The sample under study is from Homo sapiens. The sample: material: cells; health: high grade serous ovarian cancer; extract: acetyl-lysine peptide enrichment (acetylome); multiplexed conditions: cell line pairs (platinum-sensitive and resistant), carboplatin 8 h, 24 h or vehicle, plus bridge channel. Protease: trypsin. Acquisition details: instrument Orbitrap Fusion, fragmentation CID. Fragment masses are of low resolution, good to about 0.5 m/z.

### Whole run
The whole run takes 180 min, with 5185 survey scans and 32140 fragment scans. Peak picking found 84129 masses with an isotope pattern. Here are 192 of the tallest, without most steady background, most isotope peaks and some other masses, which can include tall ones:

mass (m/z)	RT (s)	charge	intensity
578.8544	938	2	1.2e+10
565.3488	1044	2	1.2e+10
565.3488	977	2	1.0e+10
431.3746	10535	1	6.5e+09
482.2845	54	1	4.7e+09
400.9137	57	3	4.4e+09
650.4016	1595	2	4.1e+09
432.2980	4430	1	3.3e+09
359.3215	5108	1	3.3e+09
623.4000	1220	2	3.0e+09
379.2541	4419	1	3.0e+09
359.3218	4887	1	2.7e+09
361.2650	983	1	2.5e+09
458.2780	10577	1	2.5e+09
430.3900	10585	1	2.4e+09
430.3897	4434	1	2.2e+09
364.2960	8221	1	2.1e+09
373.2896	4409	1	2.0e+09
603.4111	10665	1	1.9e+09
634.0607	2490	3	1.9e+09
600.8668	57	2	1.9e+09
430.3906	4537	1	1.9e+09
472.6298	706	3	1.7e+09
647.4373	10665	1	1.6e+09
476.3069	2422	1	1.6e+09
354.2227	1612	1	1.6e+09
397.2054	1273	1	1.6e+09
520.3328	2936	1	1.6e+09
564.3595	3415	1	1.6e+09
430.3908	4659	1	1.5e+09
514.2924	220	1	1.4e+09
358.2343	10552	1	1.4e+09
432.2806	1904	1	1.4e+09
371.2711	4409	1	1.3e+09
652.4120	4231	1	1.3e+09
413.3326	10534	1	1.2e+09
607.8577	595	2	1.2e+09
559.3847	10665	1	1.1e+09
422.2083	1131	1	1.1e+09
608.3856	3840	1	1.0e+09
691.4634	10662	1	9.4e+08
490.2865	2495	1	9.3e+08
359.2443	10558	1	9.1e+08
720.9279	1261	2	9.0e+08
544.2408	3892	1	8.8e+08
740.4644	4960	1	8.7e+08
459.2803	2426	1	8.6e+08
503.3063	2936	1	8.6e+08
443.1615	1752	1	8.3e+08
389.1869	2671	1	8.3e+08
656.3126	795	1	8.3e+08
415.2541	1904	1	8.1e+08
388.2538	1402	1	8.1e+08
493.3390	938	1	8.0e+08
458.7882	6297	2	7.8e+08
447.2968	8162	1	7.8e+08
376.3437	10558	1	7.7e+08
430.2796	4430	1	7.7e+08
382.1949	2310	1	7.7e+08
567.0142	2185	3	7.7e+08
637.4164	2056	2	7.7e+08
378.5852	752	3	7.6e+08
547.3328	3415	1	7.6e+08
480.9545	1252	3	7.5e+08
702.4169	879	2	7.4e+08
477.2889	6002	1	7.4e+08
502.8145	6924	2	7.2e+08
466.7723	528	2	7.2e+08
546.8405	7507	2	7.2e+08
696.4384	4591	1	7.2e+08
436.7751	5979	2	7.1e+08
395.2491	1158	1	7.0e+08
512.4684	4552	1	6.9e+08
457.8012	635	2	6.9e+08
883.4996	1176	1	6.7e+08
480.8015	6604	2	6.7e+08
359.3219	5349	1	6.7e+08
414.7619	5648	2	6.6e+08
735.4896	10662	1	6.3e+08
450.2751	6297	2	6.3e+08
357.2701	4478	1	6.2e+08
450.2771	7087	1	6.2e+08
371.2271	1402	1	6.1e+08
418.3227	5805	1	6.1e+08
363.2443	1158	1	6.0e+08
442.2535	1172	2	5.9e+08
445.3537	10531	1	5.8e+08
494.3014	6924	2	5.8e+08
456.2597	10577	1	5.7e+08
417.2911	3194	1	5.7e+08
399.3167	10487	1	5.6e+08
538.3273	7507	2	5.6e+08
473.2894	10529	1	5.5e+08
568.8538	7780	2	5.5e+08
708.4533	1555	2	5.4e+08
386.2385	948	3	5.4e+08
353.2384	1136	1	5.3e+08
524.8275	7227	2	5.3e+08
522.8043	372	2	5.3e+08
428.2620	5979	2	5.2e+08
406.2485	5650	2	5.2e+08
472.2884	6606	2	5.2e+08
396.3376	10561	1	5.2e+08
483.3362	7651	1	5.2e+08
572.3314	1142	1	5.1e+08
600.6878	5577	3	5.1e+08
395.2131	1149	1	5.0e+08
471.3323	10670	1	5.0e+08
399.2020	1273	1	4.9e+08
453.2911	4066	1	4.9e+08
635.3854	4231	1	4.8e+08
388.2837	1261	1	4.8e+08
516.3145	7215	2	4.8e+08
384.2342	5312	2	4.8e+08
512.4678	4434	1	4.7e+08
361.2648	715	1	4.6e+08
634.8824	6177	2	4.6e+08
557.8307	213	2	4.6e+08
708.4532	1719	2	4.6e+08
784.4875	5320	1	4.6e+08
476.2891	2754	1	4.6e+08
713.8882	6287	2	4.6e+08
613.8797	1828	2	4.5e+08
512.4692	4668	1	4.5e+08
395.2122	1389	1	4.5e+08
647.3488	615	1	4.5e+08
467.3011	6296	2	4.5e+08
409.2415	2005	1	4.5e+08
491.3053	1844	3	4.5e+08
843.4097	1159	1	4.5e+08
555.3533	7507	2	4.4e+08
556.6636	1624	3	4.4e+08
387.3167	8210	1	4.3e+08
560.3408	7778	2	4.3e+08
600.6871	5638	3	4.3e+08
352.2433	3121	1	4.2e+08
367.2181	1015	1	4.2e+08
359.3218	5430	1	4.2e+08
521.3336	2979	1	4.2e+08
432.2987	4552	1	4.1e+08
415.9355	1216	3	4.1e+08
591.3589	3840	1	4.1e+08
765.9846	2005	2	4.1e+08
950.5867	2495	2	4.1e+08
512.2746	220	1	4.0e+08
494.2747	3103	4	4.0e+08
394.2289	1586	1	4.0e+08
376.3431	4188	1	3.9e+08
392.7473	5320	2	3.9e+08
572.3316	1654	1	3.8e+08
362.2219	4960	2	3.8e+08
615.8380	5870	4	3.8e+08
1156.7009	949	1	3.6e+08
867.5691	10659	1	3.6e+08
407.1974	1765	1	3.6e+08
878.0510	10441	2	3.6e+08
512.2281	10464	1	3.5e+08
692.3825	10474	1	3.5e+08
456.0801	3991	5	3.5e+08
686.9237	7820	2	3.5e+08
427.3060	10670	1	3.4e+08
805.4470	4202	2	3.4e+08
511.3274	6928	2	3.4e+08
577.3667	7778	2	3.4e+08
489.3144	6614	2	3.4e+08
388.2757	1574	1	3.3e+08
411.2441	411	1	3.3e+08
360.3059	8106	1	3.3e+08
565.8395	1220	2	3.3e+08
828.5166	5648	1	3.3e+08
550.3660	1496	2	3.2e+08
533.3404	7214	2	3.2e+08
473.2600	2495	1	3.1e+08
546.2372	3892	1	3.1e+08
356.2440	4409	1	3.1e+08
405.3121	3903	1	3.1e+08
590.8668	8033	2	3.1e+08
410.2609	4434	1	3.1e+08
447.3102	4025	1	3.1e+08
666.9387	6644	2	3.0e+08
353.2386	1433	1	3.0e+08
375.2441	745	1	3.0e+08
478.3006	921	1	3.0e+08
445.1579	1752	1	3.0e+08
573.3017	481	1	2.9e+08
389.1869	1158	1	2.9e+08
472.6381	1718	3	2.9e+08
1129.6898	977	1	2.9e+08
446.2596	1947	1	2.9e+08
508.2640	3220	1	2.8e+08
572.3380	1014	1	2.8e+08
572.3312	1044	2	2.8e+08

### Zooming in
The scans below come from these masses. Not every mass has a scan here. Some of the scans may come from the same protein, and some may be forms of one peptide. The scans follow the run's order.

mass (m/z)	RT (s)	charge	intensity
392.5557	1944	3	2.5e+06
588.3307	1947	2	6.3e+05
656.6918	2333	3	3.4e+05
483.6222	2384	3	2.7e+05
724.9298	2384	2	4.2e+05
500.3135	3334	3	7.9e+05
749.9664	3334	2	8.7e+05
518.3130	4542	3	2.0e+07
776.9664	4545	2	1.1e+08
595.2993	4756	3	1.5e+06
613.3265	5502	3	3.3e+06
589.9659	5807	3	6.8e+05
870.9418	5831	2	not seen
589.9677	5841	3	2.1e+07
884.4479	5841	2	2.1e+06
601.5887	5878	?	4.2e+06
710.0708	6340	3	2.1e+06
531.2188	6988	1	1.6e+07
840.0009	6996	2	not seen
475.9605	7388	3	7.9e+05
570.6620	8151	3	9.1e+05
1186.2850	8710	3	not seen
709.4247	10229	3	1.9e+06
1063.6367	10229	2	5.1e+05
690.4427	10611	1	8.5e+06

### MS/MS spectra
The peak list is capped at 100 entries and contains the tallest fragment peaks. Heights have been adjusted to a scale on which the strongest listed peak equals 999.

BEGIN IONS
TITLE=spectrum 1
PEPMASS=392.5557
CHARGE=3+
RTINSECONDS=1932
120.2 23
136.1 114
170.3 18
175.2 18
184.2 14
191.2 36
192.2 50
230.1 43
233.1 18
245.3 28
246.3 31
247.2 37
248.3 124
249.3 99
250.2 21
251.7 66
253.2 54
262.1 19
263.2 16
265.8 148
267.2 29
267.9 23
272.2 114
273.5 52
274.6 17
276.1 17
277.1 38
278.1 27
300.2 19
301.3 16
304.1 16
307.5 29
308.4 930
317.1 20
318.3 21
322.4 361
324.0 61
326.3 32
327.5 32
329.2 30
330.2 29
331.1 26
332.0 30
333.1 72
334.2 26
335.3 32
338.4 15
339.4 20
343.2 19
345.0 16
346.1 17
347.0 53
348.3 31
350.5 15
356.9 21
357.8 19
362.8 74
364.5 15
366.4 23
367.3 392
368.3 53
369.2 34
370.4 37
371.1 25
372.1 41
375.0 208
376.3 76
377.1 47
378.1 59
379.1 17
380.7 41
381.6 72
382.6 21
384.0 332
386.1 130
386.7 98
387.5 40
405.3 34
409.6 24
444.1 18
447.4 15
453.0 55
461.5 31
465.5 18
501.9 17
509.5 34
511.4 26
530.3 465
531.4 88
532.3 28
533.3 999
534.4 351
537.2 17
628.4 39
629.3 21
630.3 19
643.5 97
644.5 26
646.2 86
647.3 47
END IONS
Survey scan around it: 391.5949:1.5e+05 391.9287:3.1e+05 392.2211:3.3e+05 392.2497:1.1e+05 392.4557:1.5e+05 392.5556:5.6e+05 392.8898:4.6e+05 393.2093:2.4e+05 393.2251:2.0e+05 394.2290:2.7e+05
First choice: [+229.1629]-HYIFNPR
Probability: 0.99
Other possibilities: -
Source protein: UDP-glucose:glycoprotein glucosyltransferase 1 (UGGT1, Q9NYU2)
Marked peaks:
immonium F: 120.2
immonium Y: 136.1
b2^2: 265.8
y2: 272.2
b3^2: 322.4
b1: 367.3
b2: 530.3
b2 isotope: 531.4
y4: 533.3
y4 isotope: 534.4
b3: 643.5
b3 isotope: 644.5

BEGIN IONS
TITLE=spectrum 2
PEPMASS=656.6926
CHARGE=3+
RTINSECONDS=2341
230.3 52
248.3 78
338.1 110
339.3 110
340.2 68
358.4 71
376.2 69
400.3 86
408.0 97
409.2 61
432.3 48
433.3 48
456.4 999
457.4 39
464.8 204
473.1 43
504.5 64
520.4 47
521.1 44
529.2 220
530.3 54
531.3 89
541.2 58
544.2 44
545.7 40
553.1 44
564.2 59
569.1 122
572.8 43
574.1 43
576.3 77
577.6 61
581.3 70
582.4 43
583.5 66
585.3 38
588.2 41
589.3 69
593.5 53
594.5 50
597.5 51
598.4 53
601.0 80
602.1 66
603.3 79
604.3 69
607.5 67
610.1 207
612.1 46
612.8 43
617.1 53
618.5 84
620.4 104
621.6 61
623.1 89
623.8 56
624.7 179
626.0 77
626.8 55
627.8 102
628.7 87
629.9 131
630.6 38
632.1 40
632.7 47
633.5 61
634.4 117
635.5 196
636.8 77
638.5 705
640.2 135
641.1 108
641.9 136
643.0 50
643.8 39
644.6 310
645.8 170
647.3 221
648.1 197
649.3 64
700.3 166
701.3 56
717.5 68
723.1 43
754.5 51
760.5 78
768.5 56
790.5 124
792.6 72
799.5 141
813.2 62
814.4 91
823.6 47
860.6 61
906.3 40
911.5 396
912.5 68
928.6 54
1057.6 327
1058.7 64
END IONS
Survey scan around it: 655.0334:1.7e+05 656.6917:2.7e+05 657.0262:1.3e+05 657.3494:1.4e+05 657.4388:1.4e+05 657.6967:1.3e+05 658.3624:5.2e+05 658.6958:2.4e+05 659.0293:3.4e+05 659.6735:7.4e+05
First choice: [+229.1629]-QSGVVVEEPPPSK[+42.0106]TSR
Probability: 0.99
Other possibilities: -
Source protein: Cyclin-dependent kinase 12 (CDK12, Q9NYV4)
Marked peaks:
b6^2: 400.3
y7^2: 408.0
y8^2: 456.4
b8^2: 529.2
y10^2: 585.3
y5: 620.4
b5: 700.3
b5 isotope: 701.3
b6: 799.5
y7: 814.4
y8: 911.5
y8 isotope: 912.5
b8: 1057.6
b8 isotope: 1058.7

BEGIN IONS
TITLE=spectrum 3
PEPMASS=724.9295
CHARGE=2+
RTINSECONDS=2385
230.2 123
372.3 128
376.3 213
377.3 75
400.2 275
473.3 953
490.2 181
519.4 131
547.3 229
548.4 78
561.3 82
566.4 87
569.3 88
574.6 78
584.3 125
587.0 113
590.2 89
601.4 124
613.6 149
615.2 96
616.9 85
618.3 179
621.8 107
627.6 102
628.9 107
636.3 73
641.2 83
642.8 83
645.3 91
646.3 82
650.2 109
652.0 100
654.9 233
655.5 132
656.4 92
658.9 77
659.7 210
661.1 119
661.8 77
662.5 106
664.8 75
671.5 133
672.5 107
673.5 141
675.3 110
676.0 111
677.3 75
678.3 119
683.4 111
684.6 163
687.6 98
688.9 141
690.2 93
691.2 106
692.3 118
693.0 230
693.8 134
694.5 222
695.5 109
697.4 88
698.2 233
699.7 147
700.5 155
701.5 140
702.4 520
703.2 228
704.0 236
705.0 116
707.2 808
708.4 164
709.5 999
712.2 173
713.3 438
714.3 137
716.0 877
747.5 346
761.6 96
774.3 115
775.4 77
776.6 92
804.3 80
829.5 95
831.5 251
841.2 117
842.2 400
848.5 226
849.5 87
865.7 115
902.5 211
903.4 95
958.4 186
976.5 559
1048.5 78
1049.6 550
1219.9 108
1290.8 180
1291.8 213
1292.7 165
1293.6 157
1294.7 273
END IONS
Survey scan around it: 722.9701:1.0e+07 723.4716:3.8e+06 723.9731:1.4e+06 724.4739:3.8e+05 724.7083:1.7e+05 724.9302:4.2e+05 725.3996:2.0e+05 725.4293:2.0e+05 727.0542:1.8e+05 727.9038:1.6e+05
First choice: [+229.1629]-K[+42.0106]FAETQPK[+229.1629]
Probability: 0.99
Other possibilities: -
Source protein: Elongation factor 1-gamma (EEF1G, P26641)
Marked peaks:
a1: 372.3
y1: 376.3
y1 isotope: 377.3
b1: 400.2
y2: 473.3
a2: 519.4
b2: 547.3
b2 isotope: 548.4
y3: 601.4
b3: 618.3
y4: 702.4
prec-H2O^2: 716.0
b4: 747.5
y5: 831.5
b5: 848.5
b5 isotope: 849.5
y6: 902.5
y6 isotope: 903.4
b6: 976.5
y7: 1049.6

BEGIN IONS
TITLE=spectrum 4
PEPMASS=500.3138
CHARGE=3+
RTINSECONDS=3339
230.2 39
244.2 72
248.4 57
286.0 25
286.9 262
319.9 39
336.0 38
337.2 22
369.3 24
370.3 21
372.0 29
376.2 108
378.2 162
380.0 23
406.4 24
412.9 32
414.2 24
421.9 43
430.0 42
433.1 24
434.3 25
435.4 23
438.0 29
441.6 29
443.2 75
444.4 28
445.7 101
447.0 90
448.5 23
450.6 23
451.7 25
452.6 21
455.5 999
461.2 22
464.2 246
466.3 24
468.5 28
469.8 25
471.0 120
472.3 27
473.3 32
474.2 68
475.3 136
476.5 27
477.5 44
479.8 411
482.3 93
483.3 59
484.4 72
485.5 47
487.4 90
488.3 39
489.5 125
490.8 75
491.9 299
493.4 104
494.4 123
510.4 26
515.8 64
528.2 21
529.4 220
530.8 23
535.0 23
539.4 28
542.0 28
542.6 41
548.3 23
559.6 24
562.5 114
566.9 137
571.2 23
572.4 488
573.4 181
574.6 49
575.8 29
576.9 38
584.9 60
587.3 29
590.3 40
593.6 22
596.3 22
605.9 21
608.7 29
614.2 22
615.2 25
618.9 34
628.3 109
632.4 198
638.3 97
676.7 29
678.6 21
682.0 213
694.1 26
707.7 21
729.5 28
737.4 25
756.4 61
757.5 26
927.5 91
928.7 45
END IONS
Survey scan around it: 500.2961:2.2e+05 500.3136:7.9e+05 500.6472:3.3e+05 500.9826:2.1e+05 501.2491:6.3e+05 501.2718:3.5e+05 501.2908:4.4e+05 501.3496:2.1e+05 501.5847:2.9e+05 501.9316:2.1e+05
First choice: [+229.1629]-ETLPSK[+42.0106]PVK[+229.1629]
Probability: 0.90
Other possibilities: -
Source protein: Cyclin-dependent kinase 12 (CDK12, Q9NYV4)
Marked peaks:
y3^2: 286.9
y1: 376.2
b6-H2O^2 or y6-NH3^2: 455.5
b6^2 or y6^2: 464.2
y2: 475.3
prec-H2O^3: 494.4
b8^2: 562.5
y3: 572.4
b6: 927.5
b6 isotope: 928.7

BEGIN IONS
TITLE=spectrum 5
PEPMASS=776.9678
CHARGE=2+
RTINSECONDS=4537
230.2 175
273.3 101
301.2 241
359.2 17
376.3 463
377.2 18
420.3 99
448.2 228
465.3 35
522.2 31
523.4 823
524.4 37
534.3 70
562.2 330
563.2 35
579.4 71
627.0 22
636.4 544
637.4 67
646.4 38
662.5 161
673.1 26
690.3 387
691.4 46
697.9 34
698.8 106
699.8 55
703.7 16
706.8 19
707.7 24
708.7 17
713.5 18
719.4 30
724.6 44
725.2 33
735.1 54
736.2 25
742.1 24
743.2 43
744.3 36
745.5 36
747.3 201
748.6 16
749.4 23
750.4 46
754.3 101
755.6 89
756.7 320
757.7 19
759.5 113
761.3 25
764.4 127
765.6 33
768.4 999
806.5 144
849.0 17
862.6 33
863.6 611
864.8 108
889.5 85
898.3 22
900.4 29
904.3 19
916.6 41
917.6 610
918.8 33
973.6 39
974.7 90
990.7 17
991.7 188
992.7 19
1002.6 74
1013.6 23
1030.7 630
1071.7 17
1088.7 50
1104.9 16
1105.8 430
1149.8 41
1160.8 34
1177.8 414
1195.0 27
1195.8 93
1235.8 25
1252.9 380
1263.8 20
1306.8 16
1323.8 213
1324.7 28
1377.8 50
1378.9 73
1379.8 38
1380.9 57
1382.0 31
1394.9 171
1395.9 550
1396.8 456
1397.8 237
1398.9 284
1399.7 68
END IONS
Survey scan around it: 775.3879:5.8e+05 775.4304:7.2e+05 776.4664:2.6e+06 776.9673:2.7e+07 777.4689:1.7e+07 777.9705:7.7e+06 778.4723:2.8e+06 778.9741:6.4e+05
First choice: [+229.1629]-AFNQGK[+42.0106]IFK[+229.1629]
Probability: 0.99
Other possibilities: -
Source protein: Elongation factor 1-gamma (EEF1G, P26641)
Marked peaks:
a1: 273.3
b1: 301.2
y1: 376.3
y1 isotope: 377.2
a2: 420.3
b2: 448.2
y2: 523.4
y2 isotope: 524.4
a3: 534.3
b3: 562.2
b3 isotope: 563.2
y8^2: 627.0
y3: 636.4
y3 isotope: 637.4
a4: 662.5
b4: 690.3
b4 isotope: 691.4
a5: 719.4
b5: 747.3
prec-H2O^2: 768.4
y4: 806.5
y5: 863.6
a6: 889.5
b6-NH3: 900.4
b6: 917.6
y6-H2O: 973.6
y6-NH3: 974.7
y6: 991.7
y6 isotope: 992.7
a7: 1002.6
b7-NH3: 1013.6
b7: 1030.7
y7-NH3: 1088.7
y7: 1105.8
b8-NH3: 1160.8
b8: 1177.8
y8-NH3: 1235.8
y8: 1252.9

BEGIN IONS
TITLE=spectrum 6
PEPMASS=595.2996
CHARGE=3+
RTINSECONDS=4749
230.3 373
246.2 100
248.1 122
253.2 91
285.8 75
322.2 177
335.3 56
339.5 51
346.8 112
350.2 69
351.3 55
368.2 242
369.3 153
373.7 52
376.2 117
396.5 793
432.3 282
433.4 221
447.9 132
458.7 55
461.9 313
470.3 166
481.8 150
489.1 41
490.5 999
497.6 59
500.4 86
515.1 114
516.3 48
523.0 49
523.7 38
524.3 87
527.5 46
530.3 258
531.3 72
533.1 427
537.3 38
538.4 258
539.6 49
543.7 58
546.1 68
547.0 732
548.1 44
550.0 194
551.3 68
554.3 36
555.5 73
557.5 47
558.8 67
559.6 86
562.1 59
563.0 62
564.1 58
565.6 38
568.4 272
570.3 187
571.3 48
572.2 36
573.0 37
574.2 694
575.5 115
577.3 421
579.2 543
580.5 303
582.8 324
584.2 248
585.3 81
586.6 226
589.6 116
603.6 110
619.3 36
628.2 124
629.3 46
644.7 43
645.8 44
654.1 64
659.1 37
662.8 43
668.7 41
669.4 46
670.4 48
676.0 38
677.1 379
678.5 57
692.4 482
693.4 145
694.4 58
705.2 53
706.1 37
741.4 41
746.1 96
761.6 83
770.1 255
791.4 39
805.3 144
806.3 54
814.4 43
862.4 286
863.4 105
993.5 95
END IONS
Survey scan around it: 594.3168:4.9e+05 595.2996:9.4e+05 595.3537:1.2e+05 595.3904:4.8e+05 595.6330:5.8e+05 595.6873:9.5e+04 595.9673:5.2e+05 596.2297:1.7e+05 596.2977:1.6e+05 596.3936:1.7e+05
First choice: [+229.1629]-YHFNMGLLM[+15.9949]GEAR
Probability: 0.99
Other possibilities: -
Source protein: Glutamine--tRNA ligase (QARS1, P47897)
Marked peaks:
y2: 246.2
y6^2: 346.8
b4^2: 396.5
y4: 432.3
b5^2: 461.9
b6^2: 490.5
b2: 530.3
b2 isotope: 531.3
b7^2: 547.0
y10^2: 554.3
y5: 579.2
prec-H2O^3: 589.6
b8^2: 603.6
y11^2: 628.2
b9^2: 677.1
y6: 692.4
y6 isotope: 693.4
b11^2: 770.1
b4: 791.4
y7 or b12^2: 805.3
y8: 862.4
y8 isotope: 863.4
y9: 993.5

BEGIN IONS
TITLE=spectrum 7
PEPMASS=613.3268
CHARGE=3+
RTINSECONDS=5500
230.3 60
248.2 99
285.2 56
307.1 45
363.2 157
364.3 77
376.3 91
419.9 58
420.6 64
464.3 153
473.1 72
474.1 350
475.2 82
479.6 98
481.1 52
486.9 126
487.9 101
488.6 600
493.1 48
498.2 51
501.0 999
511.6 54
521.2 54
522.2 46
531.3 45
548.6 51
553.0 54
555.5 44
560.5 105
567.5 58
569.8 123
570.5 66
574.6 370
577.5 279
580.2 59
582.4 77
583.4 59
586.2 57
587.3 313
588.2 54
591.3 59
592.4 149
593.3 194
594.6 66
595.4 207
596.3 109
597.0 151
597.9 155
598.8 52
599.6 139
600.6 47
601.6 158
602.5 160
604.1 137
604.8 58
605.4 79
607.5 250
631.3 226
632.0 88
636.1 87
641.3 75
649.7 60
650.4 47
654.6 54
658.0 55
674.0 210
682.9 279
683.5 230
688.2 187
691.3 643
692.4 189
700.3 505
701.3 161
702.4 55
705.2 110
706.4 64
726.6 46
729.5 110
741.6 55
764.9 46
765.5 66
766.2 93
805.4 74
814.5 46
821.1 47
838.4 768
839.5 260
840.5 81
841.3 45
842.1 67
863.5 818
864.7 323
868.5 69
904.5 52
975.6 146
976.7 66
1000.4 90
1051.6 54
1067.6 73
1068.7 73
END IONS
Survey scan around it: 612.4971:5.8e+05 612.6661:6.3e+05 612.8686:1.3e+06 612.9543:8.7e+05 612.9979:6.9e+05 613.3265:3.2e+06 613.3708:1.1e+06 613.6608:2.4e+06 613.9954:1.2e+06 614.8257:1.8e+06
First choice: [+229.1629]-EDILYHFNLTTSR
Probability: 0.99
Other possibilities: -
Source protein: Uridine phosphorylase 1 (UPP1, Q16831)
Marked peaks:
y3: 363.2
y4: 464.3
b2: 474.1
b2 isotope: 475.2
y8^2: 488.6
b6^2: 501.0
y9^2: 569.8
b7^2: 574.6
b3: 587.3
b3 isotope: 588.2
prec-H2O^3: 607.5
b8^2: 631.3
y11-H2O^2: 674.0
y11^2: 682.9
y6: 691.3
y6 isotope: 692.4
b4: 700.3
b4 isotope: 701.3
b10-H2O^2: 729.5
y7: 838.4
y7 isotope: 839.5
b5: 863.5
y8: 975.6
y8 isotope: 976.7
b6: 1000.4

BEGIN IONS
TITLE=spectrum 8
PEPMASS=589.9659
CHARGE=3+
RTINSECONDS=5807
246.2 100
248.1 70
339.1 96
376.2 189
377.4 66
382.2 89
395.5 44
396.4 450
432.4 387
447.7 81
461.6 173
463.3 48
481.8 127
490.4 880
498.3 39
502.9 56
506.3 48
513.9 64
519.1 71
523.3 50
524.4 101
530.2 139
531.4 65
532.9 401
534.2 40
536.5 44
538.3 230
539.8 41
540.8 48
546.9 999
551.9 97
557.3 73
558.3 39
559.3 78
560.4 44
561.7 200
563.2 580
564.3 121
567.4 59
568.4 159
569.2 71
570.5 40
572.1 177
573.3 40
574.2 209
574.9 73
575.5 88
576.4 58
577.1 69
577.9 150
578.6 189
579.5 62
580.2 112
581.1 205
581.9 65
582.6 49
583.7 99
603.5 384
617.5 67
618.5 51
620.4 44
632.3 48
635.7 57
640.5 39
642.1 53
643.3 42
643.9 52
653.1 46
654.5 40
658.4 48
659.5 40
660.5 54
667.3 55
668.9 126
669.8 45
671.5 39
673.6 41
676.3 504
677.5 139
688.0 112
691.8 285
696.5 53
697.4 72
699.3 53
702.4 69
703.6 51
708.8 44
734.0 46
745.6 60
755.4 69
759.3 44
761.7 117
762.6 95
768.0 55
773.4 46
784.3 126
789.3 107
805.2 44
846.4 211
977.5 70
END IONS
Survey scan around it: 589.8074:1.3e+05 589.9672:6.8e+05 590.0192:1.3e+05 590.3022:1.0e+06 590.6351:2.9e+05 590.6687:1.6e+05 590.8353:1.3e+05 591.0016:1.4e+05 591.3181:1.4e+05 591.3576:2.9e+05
Relative to scan 6, this peptide measures about 16.00 Da lighter. The peaks in common include that scan's b2, b4^2, b5^2, b6^2, b7^2, b8^2 and y2. Moved by the same mass, divided by the ion's charge: that scan's b9^2 to 668.9, b11^2 to 761.7, y5 to 563.2, y6 to 676.3, y8 to 846.4.
First choice: [+229.1629]-YHFNMGLLMGEAR
Probability: 0.99
Other possibilities: -
Source protein: Glutamine--tRNA ligase (QARS1, P47897)
Marked peaks:
y2: 246.2
b3^2 or y6^2: 339.1
b4^2: 396.4
b5^2: 461.6
b6^2: 490.4
b2: 530.2
b7^2: 546.9
y5: 563.2
y5 isotope: 564.3
b8^2: 603.5
b9^2: 668.9
y6: 676.3
b10^2: 697.4
b11^2: 761.7
b4-H2O: 773.4
y7: 789.3
y8: 846.4
y9: 977.5

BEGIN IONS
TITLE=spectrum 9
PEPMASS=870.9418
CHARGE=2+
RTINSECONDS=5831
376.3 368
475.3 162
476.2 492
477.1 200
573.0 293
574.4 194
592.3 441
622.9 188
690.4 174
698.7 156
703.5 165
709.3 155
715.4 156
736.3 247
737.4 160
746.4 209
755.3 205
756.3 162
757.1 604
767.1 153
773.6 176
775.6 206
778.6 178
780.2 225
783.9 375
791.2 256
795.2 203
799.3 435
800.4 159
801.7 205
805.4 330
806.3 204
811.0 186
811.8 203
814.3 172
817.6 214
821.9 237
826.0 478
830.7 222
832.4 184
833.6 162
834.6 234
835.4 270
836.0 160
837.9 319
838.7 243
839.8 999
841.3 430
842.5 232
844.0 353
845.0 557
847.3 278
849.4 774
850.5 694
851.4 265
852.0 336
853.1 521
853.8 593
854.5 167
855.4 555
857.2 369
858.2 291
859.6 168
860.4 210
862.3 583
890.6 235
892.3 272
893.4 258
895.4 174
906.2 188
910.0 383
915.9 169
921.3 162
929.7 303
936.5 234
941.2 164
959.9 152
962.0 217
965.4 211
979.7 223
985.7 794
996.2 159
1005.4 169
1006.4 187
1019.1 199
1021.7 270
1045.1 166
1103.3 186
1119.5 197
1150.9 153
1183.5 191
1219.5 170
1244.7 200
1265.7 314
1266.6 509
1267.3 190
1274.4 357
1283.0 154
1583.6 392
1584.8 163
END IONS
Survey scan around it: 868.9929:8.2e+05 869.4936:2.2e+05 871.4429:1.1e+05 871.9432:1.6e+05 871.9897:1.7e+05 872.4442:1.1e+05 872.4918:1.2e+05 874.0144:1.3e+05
First choice: [+229.1629]-MDFILSHAVYC[+57.0215]R
Probability: 0.90
Other possibilities: -
Source protein: UDP-glucose:glycoprotein glucosyltransferase 1 (UGGT1, Q9NYU2)
Marked peaks:
b2: 476.2
b2 isotope: 477.1
b4: 736.3
b11^2: 783.9
y6: 805.4
y6 isotope: 806.3
b5: 849.4
prec-H2O^2: 862.3
y7: 892.3
b6: 936.5
y8: 1005.4
y10: 1265.7

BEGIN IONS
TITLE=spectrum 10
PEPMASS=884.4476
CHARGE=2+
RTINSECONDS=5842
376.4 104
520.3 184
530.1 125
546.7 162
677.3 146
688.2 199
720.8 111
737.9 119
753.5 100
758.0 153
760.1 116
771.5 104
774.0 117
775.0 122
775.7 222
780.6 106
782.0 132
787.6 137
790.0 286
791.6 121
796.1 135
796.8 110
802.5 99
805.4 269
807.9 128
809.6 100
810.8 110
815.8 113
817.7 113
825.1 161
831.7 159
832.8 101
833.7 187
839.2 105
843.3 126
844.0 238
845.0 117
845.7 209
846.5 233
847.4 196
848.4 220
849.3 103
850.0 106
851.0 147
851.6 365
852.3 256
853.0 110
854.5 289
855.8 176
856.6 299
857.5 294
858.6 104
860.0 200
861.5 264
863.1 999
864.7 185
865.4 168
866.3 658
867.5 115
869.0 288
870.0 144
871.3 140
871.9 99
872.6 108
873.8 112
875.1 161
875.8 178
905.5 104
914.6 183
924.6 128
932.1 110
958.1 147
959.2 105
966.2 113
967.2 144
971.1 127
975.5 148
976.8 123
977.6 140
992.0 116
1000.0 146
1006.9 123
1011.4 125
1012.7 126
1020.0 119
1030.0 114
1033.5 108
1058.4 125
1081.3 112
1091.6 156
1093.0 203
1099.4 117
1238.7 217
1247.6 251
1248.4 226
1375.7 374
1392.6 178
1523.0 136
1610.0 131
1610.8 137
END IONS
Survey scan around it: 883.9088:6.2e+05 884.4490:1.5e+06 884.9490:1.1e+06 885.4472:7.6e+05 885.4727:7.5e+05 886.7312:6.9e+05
Compared with scan 6, the neutral mass is about 16.00 Da lighter. The peaks in common include that scan's b4. Shifted by that mass: scan 6's y8 to 846.5, y9 to 977.6.
First choice: [+229.1629]-YHFNMGLLMGEAR
Probability: 0.90
Other possibilities: -
Source protein: Glutamine--tRNA ligase (QARS1, P47897)
Marked peaks:
b3: 677.3
b4: 791.6
y8: 846.5
prec-H2O^2: 875.8
b5-NH3: 905.5
y9: 977.6
y10: 1091.6
y11: 1238.7
y12: 1375.7

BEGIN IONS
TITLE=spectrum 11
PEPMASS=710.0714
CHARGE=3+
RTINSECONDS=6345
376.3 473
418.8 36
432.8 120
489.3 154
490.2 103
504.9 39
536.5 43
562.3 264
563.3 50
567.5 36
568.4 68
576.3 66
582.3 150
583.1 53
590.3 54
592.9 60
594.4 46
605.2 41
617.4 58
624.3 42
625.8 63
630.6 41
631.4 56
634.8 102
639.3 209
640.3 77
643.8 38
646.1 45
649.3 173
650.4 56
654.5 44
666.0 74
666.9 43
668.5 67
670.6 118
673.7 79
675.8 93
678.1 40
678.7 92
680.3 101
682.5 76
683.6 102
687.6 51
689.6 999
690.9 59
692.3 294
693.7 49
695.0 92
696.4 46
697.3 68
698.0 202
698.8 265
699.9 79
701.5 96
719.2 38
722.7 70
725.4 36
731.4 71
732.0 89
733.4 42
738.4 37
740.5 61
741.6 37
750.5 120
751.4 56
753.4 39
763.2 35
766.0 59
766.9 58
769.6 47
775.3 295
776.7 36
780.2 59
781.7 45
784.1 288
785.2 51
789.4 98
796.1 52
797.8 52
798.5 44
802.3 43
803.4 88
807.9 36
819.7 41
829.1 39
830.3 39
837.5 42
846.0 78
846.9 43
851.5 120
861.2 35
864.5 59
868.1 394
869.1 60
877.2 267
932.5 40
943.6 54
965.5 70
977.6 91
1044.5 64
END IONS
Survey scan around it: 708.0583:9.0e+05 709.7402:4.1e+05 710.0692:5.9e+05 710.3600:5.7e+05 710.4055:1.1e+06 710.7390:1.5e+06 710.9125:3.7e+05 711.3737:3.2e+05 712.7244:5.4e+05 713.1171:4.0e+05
First choice: [+229.1629]-EHAAIILWNTTSWK[+229.1629]
Probability: 0.99
Other possibilities: -
Source protein: Elongator complex protein 2 (ELP2, Q6IA86)
Marked peaks:
y1: 376.3
b6^2: 432.8
b7^2: 489.3
y2: 562.3
y2 isotope: 563.3
b8^2: 582.3
b9^2: 639.3
y9^2: 689.6
y4: 750.5
b12^2: 784.1
y5: 851.5
b6: 864.5
b13-H2O^2: 868.1
b13^2: 877.2
b7: 977.6

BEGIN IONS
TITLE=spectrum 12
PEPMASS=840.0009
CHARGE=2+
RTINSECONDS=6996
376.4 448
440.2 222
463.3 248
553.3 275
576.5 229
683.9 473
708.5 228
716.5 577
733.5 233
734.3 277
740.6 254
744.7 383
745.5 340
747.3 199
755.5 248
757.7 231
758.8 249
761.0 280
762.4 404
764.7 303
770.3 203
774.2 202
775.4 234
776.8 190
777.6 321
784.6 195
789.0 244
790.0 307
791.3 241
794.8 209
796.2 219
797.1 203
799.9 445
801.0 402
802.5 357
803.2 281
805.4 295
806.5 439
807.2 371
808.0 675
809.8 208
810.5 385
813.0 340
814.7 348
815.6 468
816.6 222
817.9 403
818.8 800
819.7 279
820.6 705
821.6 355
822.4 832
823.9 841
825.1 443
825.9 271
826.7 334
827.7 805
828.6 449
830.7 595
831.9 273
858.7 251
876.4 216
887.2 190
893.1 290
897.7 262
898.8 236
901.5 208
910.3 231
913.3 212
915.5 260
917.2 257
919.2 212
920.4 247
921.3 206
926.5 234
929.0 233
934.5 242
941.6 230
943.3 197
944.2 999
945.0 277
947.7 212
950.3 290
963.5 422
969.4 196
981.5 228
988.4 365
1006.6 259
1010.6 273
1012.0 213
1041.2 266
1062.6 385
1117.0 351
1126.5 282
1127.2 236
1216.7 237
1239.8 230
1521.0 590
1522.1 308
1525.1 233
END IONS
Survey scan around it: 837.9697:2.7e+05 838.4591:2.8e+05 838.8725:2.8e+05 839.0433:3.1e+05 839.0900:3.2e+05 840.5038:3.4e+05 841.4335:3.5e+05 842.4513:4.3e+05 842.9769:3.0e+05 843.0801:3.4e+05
First choice: [+229.1629]-PILYSNWLSK[+229.1629]
Probability: 0.90
Other possibilities: -
Marked peaks:
y1: 376.4
b2: 440.2
y2: 463.3
b3: 553.3
y3: 576.5
b4: 716.5
y4: 762.4
prec-H2O^2: 830.7
y5: 876.4
y6: 963.5
y7: 1126.5
b8: 1216.7
y8: 1239.8

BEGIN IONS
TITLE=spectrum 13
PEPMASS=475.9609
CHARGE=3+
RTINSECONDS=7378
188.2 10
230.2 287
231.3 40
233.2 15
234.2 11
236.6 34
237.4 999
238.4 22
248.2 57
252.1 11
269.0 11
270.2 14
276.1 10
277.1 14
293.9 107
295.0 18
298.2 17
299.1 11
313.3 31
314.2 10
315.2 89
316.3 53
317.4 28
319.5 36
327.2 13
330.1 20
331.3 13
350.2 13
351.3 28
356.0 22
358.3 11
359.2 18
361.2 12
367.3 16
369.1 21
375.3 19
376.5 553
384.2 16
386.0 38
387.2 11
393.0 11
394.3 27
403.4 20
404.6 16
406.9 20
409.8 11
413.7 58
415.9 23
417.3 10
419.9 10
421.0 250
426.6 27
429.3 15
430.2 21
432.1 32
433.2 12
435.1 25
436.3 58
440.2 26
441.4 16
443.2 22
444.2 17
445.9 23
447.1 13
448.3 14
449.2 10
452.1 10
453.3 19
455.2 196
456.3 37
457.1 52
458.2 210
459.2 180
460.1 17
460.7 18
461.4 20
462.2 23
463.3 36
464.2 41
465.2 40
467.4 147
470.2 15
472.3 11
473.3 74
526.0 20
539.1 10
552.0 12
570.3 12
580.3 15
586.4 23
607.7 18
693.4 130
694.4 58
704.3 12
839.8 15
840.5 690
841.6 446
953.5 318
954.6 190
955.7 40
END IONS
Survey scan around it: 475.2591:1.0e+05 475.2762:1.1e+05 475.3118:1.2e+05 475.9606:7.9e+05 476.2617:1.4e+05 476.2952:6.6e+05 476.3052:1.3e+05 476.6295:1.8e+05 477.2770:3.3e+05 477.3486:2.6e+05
First choice: [+229.1629]-SPSEPLIPK[+229.1629]
Probability: 0.85
Other possibilities: -
Source protein: Cell division control protein 6 homolog (CDC6, Q99741)
Marked peaks:
y2^2: 237.4
y3^2: 293.9
y1: 376.5
b6^2: 421.0
y2-H2O: 455.2
y6^2: 463.3
y3: 586.4
b6: 840.5
b6 isotope: 841.6
b7: 953.5
b7 isotope: 954.6

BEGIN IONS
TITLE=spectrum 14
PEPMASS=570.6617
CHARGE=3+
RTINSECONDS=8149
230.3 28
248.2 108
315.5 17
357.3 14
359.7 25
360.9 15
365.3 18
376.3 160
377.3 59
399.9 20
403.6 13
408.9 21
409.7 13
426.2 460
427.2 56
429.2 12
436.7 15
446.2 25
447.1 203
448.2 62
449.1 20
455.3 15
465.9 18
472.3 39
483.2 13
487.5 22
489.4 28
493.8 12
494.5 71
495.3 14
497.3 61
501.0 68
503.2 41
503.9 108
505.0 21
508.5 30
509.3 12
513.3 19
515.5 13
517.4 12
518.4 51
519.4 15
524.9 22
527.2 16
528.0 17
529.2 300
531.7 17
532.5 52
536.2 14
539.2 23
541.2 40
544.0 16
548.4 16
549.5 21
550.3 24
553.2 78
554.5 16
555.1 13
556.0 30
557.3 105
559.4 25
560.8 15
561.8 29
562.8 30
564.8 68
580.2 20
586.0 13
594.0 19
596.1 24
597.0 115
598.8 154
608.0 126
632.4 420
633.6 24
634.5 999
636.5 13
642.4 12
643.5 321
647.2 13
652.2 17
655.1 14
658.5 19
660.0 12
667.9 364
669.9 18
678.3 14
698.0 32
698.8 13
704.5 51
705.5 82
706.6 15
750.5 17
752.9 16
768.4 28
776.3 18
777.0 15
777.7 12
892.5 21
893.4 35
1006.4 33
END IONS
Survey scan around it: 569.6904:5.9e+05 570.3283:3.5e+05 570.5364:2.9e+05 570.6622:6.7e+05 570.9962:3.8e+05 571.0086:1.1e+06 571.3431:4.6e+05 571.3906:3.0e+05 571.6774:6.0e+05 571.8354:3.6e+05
First choice: no reliable match

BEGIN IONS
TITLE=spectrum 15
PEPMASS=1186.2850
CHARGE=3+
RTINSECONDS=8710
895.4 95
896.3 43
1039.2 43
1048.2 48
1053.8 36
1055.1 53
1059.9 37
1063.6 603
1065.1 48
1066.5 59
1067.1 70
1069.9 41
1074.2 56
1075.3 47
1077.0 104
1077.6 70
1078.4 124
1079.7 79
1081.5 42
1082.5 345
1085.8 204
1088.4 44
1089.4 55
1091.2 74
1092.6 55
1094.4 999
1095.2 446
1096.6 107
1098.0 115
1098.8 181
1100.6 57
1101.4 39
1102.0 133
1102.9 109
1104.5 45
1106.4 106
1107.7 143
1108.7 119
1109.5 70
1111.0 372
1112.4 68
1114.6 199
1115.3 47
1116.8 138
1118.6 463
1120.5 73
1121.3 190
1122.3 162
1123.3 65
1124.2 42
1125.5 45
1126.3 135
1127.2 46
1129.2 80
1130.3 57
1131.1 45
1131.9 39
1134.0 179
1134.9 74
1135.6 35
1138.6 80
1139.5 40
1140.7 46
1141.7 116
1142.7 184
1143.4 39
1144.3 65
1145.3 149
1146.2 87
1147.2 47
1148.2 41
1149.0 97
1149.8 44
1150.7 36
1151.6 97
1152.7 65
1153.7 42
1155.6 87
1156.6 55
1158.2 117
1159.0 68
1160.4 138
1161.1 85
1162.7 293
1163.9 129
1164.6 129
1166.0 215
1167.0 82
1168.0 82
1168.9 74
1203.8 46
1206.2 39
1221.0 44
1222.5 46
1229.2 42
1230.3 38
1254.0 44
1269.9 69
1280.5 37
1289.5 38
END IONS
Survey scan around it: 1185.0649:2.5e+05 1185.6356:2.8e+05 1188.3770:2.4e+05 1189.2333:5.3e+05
First choice: unknown

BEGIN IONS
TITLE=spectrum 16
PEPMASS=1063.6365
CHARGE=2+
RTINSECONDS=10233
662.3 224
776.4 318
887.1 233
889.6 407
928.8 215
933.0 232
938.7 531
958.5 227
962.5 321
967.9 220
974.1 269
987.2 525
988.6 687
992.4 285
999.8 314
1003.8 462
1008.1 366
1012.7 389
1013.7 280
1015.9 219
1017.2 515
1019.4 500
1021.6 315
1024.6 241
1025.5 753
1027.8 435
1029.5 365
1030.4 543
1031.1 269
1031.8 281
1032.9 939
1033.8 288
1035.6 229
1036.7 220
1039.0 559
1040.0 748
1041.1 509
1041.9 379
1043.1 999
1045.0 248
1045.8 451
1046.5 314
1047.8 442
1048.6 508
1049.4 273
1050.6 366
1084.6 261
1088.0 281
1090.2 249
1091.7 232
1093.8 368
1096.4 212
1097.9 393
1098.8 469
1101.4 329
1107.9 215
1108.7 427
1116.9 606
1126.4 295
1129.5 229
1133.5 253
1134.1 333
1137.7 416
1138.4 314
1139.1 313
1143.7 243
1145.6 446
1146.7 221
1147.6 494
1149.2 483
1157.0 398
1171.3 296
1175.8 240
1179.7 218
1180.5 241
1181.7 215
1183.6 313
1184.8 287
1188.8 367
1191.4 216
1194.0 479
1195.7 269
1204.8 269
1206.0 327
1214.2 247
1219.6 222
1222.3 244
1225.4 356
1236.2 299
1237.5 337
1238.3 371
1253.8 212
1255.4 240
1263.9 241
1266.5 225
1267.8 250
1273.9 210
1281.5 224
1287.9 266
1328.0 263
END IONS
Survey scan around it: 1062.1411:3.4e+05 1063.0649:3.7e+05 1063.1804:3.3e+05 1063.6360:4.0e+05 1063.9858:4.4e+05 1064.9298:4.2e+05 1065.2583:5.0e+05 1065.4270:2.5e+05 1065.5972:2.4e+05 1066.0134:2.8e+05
First choice: [+229.1629]-TLFANIVLSGGSTLFK[+229.1629]
Probability: 0.90
Other possibilities: -
Source protein: Beta-centractin (ACTR1B, P42025)
Marked peaks:
b4: 662.3
b5: 776.4
b6: 889.6
y7: 938.7
b7: 988.6
y8: 1025.5
b8-NH3: 1084.6
b9: 1188.8
y10: 1237.5

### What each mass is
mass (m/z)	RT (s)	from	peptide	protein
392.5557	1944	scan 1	[+229.1629]-HYIFNPR	UGGT1
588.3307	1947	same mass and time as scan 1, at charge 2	[+229.1629]-HYIFNPR	UGGT1
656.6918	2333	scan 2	[+229.1629]-QSGVVVEEPPPSK[+42.0106]TSR	CDK12
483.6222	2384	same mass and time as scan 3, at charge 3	[+229.1629]-K[+42.0106]FAETQPK[+229.1629]	EEF1G
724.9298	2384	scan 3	[+229.1629]-K[+42.0106]FAETQPK[+229.1629]	EEF1G
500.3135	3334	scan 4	[+229.1629]-ETLPSK[+42.0106]PVK[+229.1629]	CDK12
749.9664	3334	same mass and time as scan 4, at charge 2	[+229.1629]-ETLPSK[+42.0106]PVK[+229.1629]	CDK12
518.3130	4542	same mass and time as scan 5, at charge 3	[+229.1629]-AFNQGK[+42.0106]IFK[+229.1629]	EEF1G
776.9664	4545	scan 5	[+229.1629]-AFNQGK[+42.0106]IFK[+229.1629]	EEF1G
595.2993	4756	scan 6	[+229.1629]-YHFNMGLLM[+15.9949]GEAR	QARS1
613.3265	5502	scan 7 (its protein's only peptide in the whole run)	[+229.1629]-EDILYHFNLTTSR	UPP1 (rests on one peptide)
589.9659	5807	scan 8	[+229.1629]-YHFNMGLLMGEAR	QARS1
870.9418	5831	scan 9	[+229.1629]-MDFILSHAVYC[+57.0215]R	UGGT1
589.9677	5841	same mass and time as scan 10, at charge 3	[+229.1629]-YHFNMGLLMGEAR	QARS1
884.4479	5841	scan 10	[+229.1629]-YHFNMGLLMGEAR	QARS1
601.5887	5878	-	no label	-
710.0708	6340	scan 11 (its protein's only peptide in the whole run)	[+229.1629]-EHAAIILWNTTSWK[+229.1629]	ELP2 (rests on one peptide)
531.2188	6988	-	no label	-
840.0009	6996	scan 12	[+229.1629]-PILYSNWLSK[+229.1629]	-
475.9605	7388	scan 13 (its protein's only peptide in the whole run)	[+229.1629]-SPSEPLIPK[+229.1629]	CDC6 (rests on one peptide)
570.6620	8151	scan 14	no label	-
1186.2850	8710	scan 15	no label	-
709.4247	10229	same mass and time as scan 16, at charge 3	[+229.1629]-TLFANIVLSGGSTLFK[+229.1629]	ACTR1B
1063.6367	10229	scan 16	[+229.1629]-TLFANIVLSGGSTLFK[+229.1629]	ACTR1B
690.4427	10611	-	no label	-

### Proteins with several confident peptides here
- Scans 1 and 9: 2 peptides of UDP-glucose:glycoprotein glucosyltransferase 1 (UGGT1, Q9NYU2). These scans cover residues 229-235 and 870-881 of its 1555 residues.
- Scans 2 and 4: 2 peptides of Cyclin-dependent kinase 12 (CDK12, Q9NYV4). These scans cover residues 647-655 and 1052-1067 of its 1490 residues.
- Scans 3 and 5: 2 peptides of Elongation factor 1-gamma (EEF1G, P26641). These scans cover residues 220-227 and 429-437 of its 437 residues.